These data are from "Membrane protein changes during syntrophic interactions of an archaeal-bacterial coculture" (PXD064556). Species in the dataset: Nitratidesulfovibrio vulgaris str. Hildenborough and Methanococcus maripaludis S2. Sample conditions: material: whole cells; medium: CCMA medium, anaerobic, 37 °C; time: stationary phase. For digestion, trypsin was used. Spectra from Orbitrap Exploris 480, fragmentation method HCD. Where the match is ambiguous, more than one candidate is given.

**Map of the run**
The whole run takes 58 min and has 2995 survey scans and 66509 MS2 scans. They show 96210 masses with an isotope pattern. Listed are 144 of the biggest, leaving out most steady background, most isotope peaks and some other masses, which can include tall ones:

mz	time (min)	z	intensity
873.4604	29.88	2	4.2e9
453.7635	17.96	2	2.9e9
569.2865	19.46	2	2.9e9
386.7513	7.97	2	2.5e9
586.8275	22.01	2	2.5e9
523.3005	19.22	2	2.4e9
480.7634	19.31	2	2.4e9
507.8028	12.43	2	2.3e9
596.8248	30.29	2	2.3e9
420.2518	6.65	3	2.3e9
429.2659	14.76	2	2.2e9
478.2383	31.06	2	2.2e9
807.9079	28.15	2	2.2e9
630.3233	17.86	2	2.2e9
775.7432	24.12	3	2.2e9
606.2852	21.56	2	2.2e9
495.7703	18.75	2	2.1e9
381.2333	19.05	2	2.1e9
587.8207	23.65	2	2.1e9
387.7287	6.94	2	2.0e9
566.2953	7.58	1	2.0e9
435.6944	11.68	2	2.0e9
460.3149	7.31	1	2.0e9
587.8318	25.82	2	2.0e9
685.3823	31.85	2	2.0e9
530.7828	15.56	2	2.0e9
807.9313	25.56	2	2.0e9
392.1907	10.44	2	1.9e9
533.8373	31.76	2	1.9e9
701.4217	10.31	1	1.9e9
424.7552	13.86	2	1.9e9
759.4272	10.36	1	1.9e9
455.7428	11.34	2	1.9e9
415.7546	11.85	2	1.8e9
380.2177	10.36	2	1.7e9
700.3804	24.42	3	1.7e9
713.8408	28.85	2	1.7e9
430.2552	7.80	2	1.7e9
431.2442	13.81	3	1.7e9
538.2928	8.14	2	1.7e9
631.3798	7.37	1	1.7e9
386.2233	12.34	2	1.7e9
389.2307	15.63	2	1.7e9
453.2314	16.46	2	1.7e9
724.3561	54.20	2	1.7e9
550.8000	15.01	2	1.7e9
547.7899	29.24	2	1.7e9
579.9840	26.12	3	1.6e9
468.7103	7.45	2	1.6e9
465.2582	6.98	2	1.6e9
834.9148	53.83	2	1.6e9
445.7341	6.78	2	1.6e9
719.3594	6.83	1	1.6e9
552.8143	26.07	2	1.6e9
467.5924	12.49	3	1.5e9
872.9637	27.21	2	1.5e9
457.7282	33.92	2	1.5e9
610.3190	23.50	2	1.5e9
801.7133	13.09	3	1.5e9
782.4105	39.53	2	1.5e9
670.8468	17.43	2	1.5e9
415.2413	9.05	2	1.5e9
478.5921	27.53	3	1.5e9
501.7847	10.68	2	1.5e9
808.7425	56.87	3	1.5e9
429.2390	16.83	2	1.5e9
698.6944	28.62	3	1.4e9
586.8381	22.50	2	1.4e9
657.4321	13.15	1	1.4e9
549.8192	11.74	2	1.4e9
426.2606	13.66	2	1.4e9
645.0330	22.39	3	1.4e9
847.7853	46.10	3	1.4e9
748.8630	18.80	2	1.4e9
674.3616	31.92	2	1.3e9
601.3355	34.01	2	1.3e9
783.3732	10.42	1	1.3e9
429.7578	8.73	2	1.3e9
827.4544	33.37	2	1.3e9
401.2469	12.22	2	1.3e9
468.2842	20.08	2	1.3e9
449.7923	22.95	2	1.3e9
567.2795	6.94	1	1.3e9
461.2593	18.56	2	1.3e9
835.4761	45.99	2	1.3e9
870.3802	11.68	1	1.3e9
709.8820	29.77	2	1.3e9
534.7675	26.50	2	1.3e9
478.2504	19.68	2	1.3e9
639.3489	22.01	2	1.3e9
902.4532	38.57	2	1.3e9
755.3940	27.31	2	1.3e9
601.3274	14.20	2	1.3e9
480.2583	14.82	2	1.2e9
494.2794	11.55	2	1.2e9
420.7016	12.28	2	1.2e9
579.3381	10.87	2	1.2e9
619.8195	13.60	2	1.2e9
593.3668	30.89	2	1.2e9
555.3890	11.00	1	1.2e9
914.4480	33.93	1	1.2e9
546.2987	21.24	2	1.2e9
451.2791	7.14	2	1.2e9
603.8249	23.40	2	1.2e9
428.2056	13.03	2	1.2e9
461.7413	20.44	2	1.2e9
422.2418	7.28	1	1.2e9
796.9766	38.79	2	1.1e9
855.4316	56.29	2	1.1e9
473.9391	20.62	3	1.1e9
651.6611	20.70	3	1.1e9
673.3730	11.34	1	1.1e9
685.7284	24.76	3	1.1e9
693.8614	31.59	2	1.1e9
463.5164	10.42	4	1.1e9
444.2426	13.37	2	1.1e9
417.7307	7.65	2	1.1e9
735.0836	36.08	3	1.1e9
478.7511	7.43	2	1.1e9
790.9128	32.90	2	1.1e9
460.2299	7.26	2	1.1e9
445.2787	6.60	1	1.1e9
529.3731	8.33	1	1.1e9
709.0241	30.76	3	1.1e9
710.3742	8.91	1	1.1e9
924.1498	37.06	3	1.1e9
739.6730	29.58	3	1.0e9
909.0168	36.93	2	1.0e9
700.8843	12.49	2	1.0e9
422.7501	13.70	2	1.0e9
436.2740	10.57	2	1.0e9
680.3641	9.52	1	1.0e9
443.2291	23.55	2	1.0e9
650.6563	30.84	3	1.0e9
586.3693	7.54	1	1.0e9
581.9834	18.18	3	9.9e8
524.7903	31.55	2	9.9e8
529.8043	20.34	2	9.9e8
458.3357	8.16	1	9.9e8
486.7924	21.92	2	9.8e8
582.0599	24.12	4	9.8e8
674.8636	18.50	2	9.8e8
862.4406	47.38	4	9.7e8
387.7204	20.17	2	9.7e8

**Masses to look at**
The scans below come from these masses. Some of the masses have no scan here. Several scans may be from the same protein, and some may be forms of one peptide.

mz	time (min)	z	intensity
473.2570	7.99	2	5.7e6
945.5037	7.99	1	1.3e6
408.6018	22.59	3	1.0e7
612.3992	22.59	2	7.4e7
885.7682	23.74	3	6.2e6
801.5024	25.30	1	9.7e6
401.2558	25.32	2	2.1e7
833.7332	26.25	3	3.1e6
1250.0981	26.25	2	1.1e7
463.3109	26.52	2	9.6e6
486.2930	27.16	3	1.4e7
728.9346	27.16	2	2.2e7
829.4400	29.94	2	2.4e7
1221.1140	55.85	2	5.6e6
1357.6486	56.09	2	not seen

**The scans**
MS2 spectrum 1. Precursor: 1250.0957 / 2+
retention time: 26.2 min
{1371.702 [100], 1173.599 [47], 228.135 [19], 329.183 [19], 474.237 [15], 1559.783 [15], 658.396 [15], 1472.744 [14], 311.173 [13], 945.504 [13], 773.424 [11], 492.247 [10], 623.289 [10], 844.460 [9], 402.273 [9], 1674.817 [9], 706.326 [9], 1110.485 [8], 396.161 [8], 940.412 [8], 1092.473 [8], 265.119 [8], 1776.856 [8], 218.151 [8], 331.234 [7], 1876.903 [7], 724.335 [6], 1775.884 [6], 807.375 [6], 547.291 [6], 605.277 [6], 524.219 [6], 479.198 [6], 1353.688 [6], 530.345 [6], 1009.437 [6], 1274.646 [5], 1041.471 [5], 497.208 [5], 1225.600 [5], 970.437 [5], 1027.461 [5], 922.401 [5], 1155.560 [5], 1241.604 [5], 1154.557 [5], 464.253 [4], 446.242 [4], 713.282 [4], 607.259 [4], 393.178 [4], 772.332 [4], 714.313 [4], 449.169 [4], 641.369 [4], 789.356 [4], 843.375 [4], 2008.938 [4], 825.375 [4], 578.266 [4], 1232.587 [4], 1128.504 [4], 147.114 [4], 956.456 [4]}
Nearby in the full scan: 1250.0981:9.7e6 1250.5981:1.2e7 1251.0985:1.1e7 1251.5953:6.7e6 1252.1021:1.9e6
Peaks accounted for:
147.114,y1 +K
218.151,y2 +A
331.234,y3 +L
402.273,y4 +A
658.396,y6 +QQ
773.424,y7 +D
844.460,y8 +A
945.504,y9 +T
1173.599,y11 +PM
1274.646,y12 +T
1371.702,y13 +P
1472.744,y14 +T
1559.783,y15 +S
1674.817,y16 +D
1876.903,y18 +TT
228.135,b2 +VQ
329.183,b3 +T
492.247,b4 +Y
623.289,b5 +M
724.335,b6 +T
940.412,b8 +TD
1128.504,b10 +ST
641.369,y6-NH3
1353.688,y13-H2O
311.173,b3-H2O
474.237,b4-H2O
605.277,b5-H2O
706.326,b6-H2O
807.375,b7-H2O
922.401,b8-H2O
1009.437,b9-H2O
1110.485,b10-H2O
464.253,a4
265.119,int. TY
393.178,int. QTY
396.161,int. TYM
449.169,int. MTTD
497.208,int. TYMT
524.219,int. QTYM
Top candidate: VQTYMTTDSTPTPMTADQQALAK (99%)
Protein: HD domain/sensory box protein (DVU_1020, Q72DA9, Nitratidesulfovibrio vulgaris)

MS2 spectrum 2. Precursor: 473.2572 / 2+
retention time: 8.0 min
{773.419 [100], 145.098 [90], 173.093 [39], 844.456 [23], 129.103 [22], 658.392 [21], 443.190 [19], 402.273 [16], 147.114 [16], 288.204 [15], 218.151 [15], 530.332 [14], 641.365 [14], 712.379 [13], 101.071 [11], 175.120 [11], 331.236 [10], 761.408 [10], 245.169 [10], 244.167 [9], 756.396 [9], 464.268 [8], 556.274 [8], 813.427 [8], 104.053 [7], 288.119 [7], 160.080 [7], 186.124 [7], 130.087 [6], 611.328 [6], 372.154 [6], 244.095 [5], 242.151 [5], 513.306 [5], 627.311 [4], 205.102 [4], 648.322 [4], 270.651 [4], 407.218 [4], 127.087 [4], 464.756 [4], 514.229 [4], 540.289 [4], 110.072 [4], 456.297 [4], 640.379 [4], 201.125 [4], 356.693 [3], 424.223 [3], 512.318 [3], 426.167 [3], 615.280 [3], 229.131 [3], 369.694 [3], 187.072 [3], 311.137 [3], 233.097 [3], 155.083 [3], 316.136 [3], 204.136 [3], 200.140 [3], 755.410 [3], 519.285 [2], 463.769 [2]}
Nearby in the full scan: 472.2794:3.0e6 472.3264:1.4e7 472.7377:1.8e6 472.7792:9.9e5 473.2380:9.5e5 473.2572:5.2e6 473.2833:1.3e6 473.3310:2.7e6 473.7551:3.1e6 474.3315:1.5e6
Relative to scan 1, the neutral mass is about 1553.68 Da lighter. Recurring here: scan 1's y1, y2, y3, y4, y6, y7 and y8.
Peaks accounted for:
147.114,y1 +K
218.151,y2 +A
331.236,y3 +L
402.273,y4 +A
530.332,y5 +Q
658.392,y6 +Q
773.419,y7 +D
844.456,y8 +A
173.093,b2 +TA
288.119,b3 +D
615.280,b6 +QQA
129.103,y1-H2O
130.087,y1-NH3
200.140,y2-H2O
201.125,y2-NH3
513.306,y5-NH3
641.365,y6-NH3
755.410,y7-H2O
756.396,y7-NH3
155.083,b2-H2O
145.098,a2
187.072,int. AD
244.095,int. DQ
372.154,int. DQQ
443.190,int. ADQQ
101.071,imm(Q)
Top candidate: TADQQALAK (99%)
Protein: HD domain/sensory box protein (DVU_1020, Q72DA9, Nitratidesulfovibrio vulgaris)

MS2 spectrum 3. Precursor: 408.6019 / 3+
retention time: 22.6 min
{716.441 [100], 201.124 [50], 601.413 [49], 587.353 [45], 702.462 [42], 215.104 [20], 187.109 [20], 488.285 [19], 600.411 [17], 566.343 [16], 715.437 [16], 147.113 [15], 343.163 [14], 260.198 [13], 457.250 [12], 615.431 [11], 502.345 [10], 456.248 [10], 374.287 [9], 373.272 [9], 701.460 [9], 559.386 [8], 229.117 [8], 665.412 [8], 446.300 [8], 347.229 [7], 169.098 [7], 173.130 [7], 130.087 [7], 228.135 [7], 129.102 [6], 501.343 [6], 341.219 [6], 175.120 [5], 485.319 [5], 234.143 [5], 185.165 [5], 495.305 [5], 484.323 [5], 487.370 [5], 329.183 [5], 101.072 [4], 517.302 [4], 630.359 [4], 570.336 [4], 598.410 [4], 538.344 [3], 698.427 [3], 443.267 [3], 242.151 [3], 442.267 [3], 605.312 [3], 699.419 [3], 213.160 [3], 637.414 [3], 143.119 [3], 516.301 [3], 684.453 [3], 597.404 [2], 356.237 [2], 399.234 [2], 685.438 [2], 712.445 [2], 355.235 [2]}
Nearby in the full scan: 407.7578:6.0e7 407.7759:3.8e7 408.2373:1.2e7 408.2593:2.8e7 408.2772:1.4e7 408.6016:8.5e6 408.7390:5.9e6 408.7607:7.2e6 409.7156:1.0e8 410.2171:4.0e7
Peaks accounted for:
147.113,y1 +K
234.143,y2 +S
347.229,y3 +L
446.300,y4 +V
559.386,y5 +L
495.305,b5
566.343,b6 +A
665.412,b7 +V
129.102,y1-H2O
130.087,y1-NH3
538.344,a6
637.414,a7
Top candidate: AARPVAVLVLSK (90%)
Protein: HD domain/sensory box protein (DVU_1020, Q72DA9, Nitratidesulfovibrio vulgaris)

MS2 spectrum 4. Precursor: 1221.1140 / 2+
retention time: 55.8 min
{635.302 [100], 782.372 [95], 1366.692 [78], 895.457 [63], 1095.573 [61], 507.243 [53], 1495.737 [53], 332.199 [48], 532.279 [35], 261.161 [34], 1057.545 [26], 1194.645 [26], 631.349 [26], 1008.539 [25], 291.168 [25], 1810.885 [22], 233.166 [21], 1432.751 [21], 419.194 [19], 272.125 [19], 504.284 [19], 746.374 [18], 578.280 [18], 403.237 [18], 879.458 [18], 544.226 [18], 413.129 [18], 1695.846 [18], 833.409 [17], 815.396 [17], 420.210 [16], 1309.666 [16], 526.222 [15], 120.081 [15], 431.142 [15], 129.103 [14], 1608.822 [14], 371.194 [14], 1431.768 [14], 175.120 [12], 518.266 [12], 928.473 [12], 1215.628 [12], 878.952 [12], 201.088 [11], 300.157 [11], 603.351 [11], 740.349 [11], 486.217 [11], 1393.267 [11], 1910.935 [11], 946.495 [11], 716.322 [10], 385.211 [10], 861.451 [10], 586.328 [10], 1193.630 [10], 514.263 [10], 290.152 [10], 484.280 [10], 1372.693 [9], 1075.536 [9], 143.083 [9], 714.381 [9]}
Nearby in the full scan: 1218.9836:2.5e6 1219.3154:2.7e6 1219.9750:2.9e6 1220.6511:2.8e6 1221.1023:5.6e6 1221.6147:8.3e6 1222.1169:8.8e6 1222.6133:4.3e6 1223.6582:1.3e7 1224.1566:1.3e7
Peaks accounted for:
291.168,y3 +SGK
420.210,y4 +E
507.243,y5 +S
578.280,y6 +A
635.302,y7 +G
782.372,y8 +F
895.457,y9 +L
1008.539,y10 +L
1095.573,y11 +S
1194.645,y12 +V
1309.666,y13 +D
1366.692,y14 +G
1495.737,y15 +E
1608.822,y16 +L
1695.846,y17 +S
1810.885,y18 +D
261.161,b2 +LF
332.199,b3 +A
403.237,b4 +A
532.279,b5 +E
631.349,b6 +V
746.374,b7 +D
833.409,b8 +S
946.495,b9 +L
1075.536,b10 +E
129.103,y1-H2O
514.263,b5-H2O
815.396,b8-H2O
928.473,b9-H2O
233.166,a2
504.284,a5
603.351,a6
143.083,int. AA
201.088,int. AE
272.125,int. AAE
290.152,int. FAA
300.157,int. AEV
371.194,int. AAEV
419.194,int. FAAE
120.081,imm(F)
Top candidate: LFAAEVDSLEGDVSLLFGASESGK (99%)
Protein: HD domain/sensory box protein (DVU_1020, Q72DA9, Nitratidesulfovibrio vulgaris)

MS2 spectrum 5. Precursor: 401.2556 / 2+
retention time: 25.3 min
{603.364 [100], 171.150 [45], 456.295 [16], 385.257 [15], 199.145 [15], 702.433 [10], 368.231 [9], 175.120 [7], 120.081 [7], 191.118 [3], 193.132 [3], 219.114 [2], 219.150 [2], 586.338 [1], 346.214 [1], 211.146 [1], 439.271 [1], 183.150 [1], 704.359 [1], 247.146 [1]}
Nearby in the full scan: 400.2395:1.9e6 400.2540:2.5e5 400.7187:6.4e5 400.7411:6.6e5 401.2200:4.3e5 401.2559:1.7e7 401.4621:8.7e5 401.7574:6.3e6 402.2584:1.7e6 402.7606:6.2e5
Peaks accounted for:
175.120,y1 +R
385.257,y3 +PL
456.295,y4 +A
603.364,y5 +F
702.433,y6 +V
199.145,b2 +VV
346.214,b3 +F
368.231,y3-NH3
439.271,y4-NH3
586.338,y5-NH3
171.150,a2
183.150,int. PL-CO
191.118,int. FA-CO
211.146,int. PL
219.114,int. FA
219.150,int. VF-CO
247.146,int. VF
120.081,imm(F)
Top candidate: VVFAPLR (99%)
Protein: HD domain/sensory box protein (DVU_1020, Q72DA9, Nitratidesulfovibrio vulgaris)

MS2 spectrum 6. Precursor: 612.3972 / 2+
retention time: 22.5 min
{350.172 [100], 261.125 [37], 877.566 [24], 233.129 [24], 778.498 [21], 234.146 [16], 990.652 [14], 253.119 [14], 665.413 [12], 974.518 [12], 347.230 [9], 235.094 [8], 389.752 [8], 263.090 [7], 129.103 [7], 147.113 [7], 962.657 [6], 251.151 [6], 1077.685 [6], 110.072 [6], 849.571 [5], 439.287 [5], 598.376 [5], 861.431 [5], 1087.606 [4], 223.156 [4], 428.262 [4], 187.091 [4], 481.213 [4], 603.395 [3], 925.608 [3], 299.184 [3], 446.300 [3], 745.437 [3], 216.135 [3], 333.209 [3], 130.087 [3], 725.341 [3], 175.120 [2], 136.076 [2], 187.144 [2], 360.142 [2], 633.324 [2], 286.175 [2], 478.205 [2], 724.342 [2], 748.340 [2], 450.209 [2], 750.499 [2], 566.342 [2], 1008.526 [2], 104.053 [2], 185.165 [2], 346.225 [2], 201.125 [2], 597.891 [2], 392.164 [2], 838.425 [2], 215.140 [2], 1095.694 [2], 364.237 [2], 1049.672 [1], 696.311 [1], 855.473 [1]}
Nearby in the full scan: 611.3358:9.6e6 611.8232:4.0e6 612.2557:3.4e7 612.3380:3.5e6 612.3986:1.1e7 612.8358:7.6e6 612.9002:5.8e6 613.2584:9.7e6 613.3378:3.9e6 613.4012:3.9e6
Same neutral mass as scan 3, at another charge and at about the same time. Shared peaks include that scan's b6, b7, y1, y2, y3 and y4.
Peaks accounted for:
147.113,y1 +K
234.146,y2 +S
347.230,y3 +L
446.300,y4 +V
925.608,y9
299.184,b3 +AAR
566.342,b6 +PVA
665.413,b7 +V
333.209,b7++
778.498,b8 +L
389.752,b8++
877.566,b9 +V
439.287,b9++
990.652,b10 +L
1077.685,b11 +S
129.103,y1-H2O
130.087,y1-NH3
216.135,y2-H2O
750.499,a8
849.571,a9
962.657,a10
603.395,precursor-H2O++
Top candidate: AARPVAVLVLSK (99%)
Protein: HD domain/sensory box protein (DVU_1020, Q72DA9, Nitratidesulfovibrio vulgaris)

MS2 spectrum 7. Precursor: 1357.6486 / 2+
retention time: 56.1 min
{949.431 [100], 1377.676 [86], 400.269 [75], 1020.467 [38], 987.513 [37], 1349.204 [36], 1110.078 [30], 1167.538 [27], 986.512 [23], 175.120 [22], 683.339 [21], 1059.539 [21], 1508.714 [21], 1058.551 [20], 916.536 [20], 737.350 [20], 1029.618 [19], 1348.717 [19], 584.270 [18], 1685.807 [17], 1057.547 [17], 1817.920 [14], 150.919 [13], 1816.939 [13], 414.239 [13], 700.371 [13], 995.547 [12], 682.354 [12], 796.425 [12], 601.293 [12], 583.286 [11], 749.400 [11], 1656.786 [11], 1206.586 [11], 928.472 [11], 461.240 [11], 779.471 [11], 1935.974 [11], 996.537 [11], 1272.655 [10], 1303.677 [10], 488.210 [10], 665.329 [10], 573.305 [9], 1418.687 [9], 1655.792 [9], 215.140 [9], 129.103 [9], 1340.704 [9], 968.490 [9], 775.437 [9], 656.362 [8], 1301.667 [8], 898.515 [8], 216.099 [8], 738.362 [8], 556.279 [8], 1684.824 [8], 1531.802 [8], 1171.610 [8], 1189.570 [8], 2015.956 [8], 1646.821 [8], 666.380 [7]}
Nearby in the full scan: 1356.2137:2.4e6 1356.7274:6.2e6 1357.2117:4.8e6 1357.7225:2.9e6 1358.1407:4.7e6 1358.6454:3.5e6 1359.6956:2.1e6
Peaks accounted for:
461.240,y4
737.350,y6 +FE
949.431,y8 +PD
1020.467,y9 +A
1167.538,y10 +F
1377.676,y12 +PI
1508.714,y13 +M
1655.792,y14 +F
216.099,b2 +NT
488.210,b5 +TNG
601.293,b6 +L
700.371,b7 +V
928.472,b9 +LD
1206.586,b11 +MF
129.103,y1-H2O
583.286,b6-H2O
584.270,b6-NH3
682.354,b7-H2O
683.339,b7-NH3
796.425,b8-NH3
1189.570,b11-NH3
573.305,a6
1656.786,y14 M+1
Top candidate: NTTNGLVLDMFMPIFAPDFEQGEK (99%)
Protein: HD domain/sensory box protein (DVU_1020, Q72DA9, Nitratidesulfovibrio vulgaris)

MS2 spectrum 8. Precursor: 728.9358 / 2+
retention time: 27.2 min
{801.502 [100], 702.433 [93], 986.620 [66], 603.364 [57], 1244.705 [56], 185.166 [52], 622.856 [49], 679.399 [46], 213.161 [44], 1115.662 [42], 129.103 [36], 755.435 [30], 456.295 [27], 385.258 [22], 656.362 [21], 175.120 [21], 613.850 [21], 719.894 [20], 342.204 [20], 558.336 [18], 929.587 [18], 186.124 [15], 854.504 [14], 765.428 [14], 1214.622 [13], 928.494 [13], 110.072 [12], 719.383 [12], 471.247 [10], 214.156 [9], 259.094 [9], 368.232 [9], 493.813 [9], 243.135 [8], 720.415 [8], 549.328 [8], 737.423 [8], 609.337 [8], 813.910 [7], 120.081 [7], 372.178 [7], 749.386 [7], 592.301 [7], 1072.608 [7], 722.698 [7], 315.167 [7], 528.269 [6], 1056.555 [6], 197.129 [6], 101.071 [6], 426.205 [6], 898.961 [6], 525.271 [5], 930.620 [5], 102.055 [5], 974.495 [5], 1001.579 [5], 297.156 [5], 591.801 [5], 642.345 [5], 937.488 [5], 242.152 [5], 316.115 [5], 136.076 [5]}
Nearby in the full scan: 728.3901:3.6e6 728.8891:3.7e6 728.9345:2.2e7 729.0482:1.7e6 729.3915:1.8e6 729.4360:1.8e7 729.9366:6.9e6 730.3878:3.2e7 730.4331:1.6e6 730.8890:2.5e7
Relative to scan 5, this peptide measures about 655.36 Da heavier. Shared peaks include scan 5's y1, y3, y4, y5 and y6. Shifted by that mass: that scan's b2 to 854.504 (b8 here), b3 to 1001.579 (b9 here).
Peaks accounted for:
175.120,y1 +R
385.258,y3 +PL
456.295,y4 +A
603.364,y5 +F
702.433,y6 +V
801.502,y7 +V
986.620,y9 +GK
493.813,y9++
1115.662,y10 +E
558.336,y10++
1244.705,y11 +E
622.856,y11++
679.399,y12++ +L
213.161,b2 +VL
342.204,b3 +E
471.247,b4 +E
528.269,b5 +G
656.362,b6 +K
755.435,b7 +V
854.504,b8 +V
1001.579,b9 +F
1072.608,b10 +A
368.232,y3-NH3
549.328,y10-H2O++
613.850,y11-H2O++
737.423,b7-H2O
185.166,a2
720.415,precursor-NH3++
186.124,int. GK
243.135,int. LE
259.094,int. EE
297.156,int. EGK-H2O
315.167,int. EGK
316.115,int. EEG
372.178,int. LEE
102.055,imm(E)
120.081,imm(F)
Top candidate: VLEEGKVVFAPLR (99%)
Protein: HD domain/sensory box protein (DVU_1020, Q72DA9, Nitratidesulfovibrio vulgaris)

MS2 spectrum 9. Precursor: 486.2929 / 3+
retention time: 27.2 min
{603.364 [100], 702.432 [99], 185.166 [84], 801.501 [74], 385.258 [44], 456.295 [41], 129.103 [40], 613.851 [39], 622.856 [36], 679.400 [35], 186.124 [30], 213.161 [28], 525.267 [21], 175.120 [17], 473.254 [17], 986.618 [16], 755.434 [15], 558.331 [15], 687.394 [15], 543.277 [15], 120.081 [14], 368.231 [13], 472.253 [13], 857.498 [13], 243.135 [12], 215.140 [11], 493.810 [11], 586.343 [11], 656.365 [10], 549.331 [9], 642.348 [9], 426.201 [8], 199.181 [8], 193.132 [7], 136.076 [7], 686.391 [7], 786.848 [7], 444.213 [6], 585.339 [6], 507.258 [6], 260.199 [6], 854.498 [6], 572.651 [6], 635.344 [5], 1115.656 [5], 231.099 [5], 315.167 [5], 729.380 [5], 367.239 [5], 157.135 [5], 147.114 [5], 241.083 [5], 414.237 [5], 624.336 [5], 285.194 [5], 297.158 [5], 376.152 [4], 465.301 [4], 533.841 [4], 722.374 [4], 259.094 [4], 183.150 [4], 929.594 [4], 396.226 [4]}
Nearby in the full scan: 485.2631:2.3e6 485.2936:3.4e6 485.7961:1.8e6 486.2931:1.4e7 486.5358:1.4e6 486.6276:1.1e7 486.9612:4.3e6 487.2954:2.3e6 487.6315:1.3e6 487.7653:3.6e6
The same neutral mass as scan 8, at another charge and at about the same time. Recurring here: that scan's y6, y7, y9, y9++, y10, y10++, y11++ and y12++.
Peaks accounted for:
175.120,y1 +R
385.258,y3 +PL
193.132,y3++
456.295,y4 +A
603.364,y5 +F
702.432,y6 +V
801.501,y7 +V
929.594,y8 +K
465.301,y8++
986.618,y9 +G
493.810,y9++
1115.656,y10 +E
558.331,y10++
622.856,y11++ +E
679.400,y12++ +L
213.161,b2 +VL
656.365,b6
755.434,b7 +V
854.498,b8 +V
585.339,b11++ +FAP
368.231,y3-NH3
586.343,y5-NH3
549.331,y10-H2O++
613.851,y11-H2O++
185.166,a2
186.124,int. GK
215.140,int. LE-CO
231.099,int. EE-CO
241.083,int. EE-H2O
243.135,int. LE
259.094,int. EE
285.194,int. GKV
297.158,int. EGK-H2O
315.167,int. EGK
414.237,int. EGKV
444.213,int. EEGK
120.081,imm(F)
Top candidate: VLEEGKVVFAPLR (99%)
Protein: HD domain/sensory box protein (DVU_1020, Q72DA9, Nitratidesulfovibrio vulgaris)

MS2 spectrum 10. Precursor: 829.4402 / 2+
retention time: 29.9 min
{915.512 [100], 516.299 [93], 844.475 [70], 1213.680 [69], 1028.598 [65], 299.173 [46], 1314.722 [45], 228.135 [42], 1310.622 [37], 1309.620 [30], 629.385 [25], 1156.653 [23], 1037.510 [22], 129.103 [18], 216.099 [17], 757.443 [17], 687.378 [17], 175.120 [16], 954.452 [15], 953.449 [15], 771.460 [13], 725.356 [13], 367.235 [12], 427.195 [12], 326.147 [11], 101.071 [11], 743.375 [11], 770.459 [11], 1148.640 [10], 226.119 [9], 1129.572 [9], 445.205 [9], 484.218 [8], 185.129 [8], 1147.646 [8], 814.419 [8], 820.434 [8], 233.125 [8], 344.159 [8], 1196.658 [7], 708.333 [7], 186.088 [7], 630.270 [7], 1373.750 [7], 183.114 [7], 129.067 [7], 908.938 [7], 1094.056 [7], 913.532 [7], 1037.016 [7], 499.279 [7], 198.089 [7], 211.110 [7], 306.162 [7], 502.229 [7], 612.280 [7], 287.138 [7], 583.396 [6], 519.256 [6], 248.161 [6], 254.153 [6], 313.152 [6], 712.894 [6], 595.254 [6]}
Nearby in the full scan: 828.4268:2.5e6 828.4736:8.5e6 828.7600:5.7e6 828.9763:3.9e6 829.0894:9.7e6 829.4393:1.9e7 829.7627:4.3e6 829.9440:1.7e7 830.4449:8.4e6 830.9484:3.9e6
Peaks accounted for:
175.120,y1 +R
306.162,y2 +M
516.299,y4 +PL
629.385,y5 +L
757.443,y6 +Q
844.475,y7 +S
915.512,y8 +A
1028.598,y9 +L
1156.653,y10 +Q
1213.680,y11 +G
1314.722,y12 +T
129.067,b2 +AG
216.099,b3 +S
344.159,b4 +Q
445.205,b5 +T
502.229,b6 +G
743.375,b8 +QL
1196.658,y11-NH3
712.894,y13-H2O++
198.089,b3-H2O
326.147,b4-H2O
427.195,b5-H2O
484.218,b6-H2O
612.280,b7-H2O
725.356,b8-H2O
101.071,a2
820.434,precursor-H2O++
185.129,int. LA
186.088,int. GQ
287.138,int. QTG
299.173,int. GQL
Top candidate: AGSQTGQLASQLPLMR (99%)
Protein: HD domain/sensory box protein (DVU_1020, Q72DA9, Nitratidesulfovibrio vulgaris)

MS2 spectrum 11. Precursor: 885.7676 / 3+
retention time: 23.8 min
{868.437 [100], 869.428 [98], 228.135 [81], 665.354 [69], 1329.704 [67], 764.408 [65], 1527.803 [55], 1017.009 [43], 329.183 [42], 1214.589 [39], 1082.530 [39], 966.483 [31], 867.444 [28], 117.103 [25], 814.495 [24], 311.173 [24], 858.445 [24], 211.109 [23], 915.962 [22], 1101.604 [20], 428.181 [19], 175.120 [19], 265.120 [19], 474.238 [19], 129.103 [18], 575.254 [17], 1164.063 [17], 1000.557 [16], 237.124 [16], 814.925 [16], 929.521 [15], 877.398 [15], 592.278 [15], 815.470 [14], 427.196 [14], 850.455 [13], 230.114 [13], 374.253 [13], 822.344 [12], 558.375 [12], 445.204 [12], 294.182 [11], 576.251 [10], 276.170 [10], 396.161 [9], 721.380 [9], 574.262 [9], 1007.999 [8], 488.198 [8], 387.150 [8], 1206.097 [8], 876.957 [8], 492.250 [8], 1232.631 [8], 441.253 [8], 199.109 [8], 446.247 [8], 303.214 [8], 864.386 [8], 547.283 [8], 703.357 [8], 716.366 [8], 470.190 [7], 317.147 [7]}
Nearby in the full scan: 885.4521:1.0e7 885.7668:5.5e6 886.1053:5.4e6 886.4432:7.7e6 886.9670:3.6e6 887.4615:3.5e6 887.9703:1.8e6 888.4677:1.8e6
Compared with scan 1, the neutral mass is about 156.10 Da heavier. The peaks in common include scan 1's b2, b3 and b4. Moved by the same mass: scan 1's y1 to 303.214 (y2 here), y2 to 374.253 (y3 here), y4 to 558.375 (y5 here), y6 to 814.495 (y7 here), y7 to 929.521 (y8 here).
Peaks accounted for:
175.120,y1 +R
303.214,y2 +K
374.253,y3 +A
558.375,y5 +AL
814.495,y7 +QQ
929.521,y8 +D
1000.557,y9 +A
1101.604,y10 +T
1329.704,y12 +PM
665.354,y12++
1527.803,y14 +PT
764.408,y14++
814.925,y15++ +T
858.445,y16++ +S
915.962,y17++ +D
966.483,y18++ +T
1017.009,y19++ +T
1082.530,y20++ +M
1164.063,y21++ +Y
1214.589,y22++ +T
228.135,b2 +VQ
329.183,b3 +T
492.250,b4 +Y
1007.999,y19-H2O++
211.109,b2-NH3
311.173,b3-H2O
474.238,b4-H2O
199.109,int. TP
230.114,int. QT
237.124,int. TY-CO
265.120,int. TY
396.161,int. TYM
Top candidate: VQTYMTTDSTPTPMTADQQALAKR (99%)
Protein: HD domain/sensory box protein (DVU_1020, Q72DA9, Nitratidesulfovibrio vulgaris)

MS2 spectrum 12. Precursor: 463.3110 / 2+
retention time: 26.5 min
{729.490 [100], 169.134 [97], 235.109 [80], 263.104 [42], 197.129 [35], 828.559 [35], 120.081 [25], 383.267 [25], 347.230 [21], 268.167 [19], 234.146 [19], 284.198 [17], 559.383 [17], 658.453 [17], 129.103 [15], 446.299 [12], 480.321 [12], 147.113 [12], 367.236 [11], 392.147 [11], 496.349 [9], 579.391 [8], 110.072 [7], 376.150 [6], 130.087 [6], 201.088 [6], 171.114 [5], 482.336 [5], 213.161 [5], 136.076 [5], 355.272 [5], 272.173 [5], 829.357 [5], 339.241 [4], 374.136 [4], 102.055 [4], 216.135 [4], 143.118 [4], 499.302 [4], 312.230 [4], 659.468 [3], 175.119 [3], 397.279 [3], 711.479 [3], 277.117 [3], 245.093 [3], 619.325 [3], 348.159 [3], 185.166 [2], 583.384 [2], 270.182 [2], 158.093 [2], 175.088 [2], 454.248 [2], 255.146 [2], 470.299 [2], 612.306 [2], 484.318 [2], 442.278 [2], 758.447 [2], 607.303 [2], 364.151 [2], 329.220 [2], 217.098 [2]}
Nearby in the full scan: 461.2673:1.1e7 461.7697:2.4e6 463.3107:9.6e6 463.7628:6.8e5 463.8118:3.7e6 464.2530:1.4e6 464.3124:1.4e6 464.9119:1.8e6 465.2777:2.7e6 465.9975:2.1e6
Compared with scan 6, the neutral mass is about 298.17 Da lighter. Recurring here: scan 6's y1, y2, y3 and y4. Shifted by that mass: scan 6's b6 to 268.167 (b3 here), b7 to 367.236 (b4 here), b8 to 480.321 (b5 here), b9 to 579.391 (b6 here).
Peaks accounted for:
147.113,y1 +K
234.146,y2 +S
347.230,y3 +L
446.299,y4 +V
559.383,y5 +L
658.453,y6 +V
729.490,y7 +A
828.559,y8 +V
197.129,b2 +PV
268.167,b3 +A
367.236,b4 +V
480.321,b5 +L
579.391,b6 +V
129.103,y1-H2O
130.087,y1-NH3
216.135,y2-H2O
329.220,y3-H2O
711.479,y7-H2O
169.134,a2
339.241,a4
143.118,int. VA-CO
171.114,int. VA
185.166,int. VL-CO
213.161,int. VL
270.182,int. VAV
284.198,int. AVL
312.230,int. VLV
383.267,int. VAVL
Top candidate: PVAVLVLSK (99%)
Protein: HD domain/sensory box protein (DVU_1020, Q72DA9, Nitratidesulfovibrio vulgaris)

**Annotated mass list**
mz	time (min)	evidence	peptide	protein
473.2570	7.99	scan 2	TADQQALAK	HD domain/sensory box protein (Q72DA9)
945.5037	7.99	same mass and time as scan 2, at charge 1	TADQQALAK	HD domain/sensory box protein (Q72DA9)
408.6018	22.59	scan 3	AARPVAVLVLSK	HD domain/sensory box protein (Q72DA9)
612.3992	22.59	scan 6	AARPVAVLVLSK	HD domain/sensory box protein (Q72DA9)
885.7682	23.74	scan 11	VQTYMTTDSTPTPMTADQQALAKR	HD domain/sensory box protein (Q72DA9)
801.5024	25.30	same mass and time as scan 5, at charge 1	VVFAPLR	HD domain/sensory box protein (Q72DA9)
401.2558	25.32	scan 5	VVFAPLR	HD domain/sensory box protein (Q72DA9)
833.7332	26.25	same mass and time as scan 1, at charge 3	VQTYMTTDSTPTPMTADQQALAK	HD domain/sensory box protein (Q72DA9)
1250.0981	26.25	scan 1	VQTYMTTDSTPTPMTADQQALAK	HD domain/sensory box protein (Q72DA9)
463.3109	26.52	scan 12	PVAVLVLSK	HD domain/sensory box protein (Q72DA9)
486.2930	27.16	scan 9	VLEEGKVVFAPLR	HD domain/sensory box protein (Q72DA9)
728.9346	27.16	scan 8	VLEEGKVVFAPLR	HD domain/sensory box protein (Q72DA9)
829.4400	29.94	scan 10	AGSQTGQLASQLPLMR	HD domain/sensory box protein (Q72DA9)
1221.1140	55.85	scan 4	LFAAEVDSLEGDVSLLFGASESGK	HD domain/sensory box protein (Q72DA9)
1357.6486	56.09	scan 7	NTTNGLVLDMFMPIFAPDFEQGEK	HD domain/sensory box protein (Q72DA9)

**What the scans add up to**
- Scans 1, 2, 3, 4, 5, 6, 7, 8, 9, 10, 11 and 12: 10 peptides of HD domain/sensory box protein (DVU_1020, Q72DA9, Nitratidesulfovibrio vulgaris). These scans cover residues 97-136 and 158-230 of its 701 residues.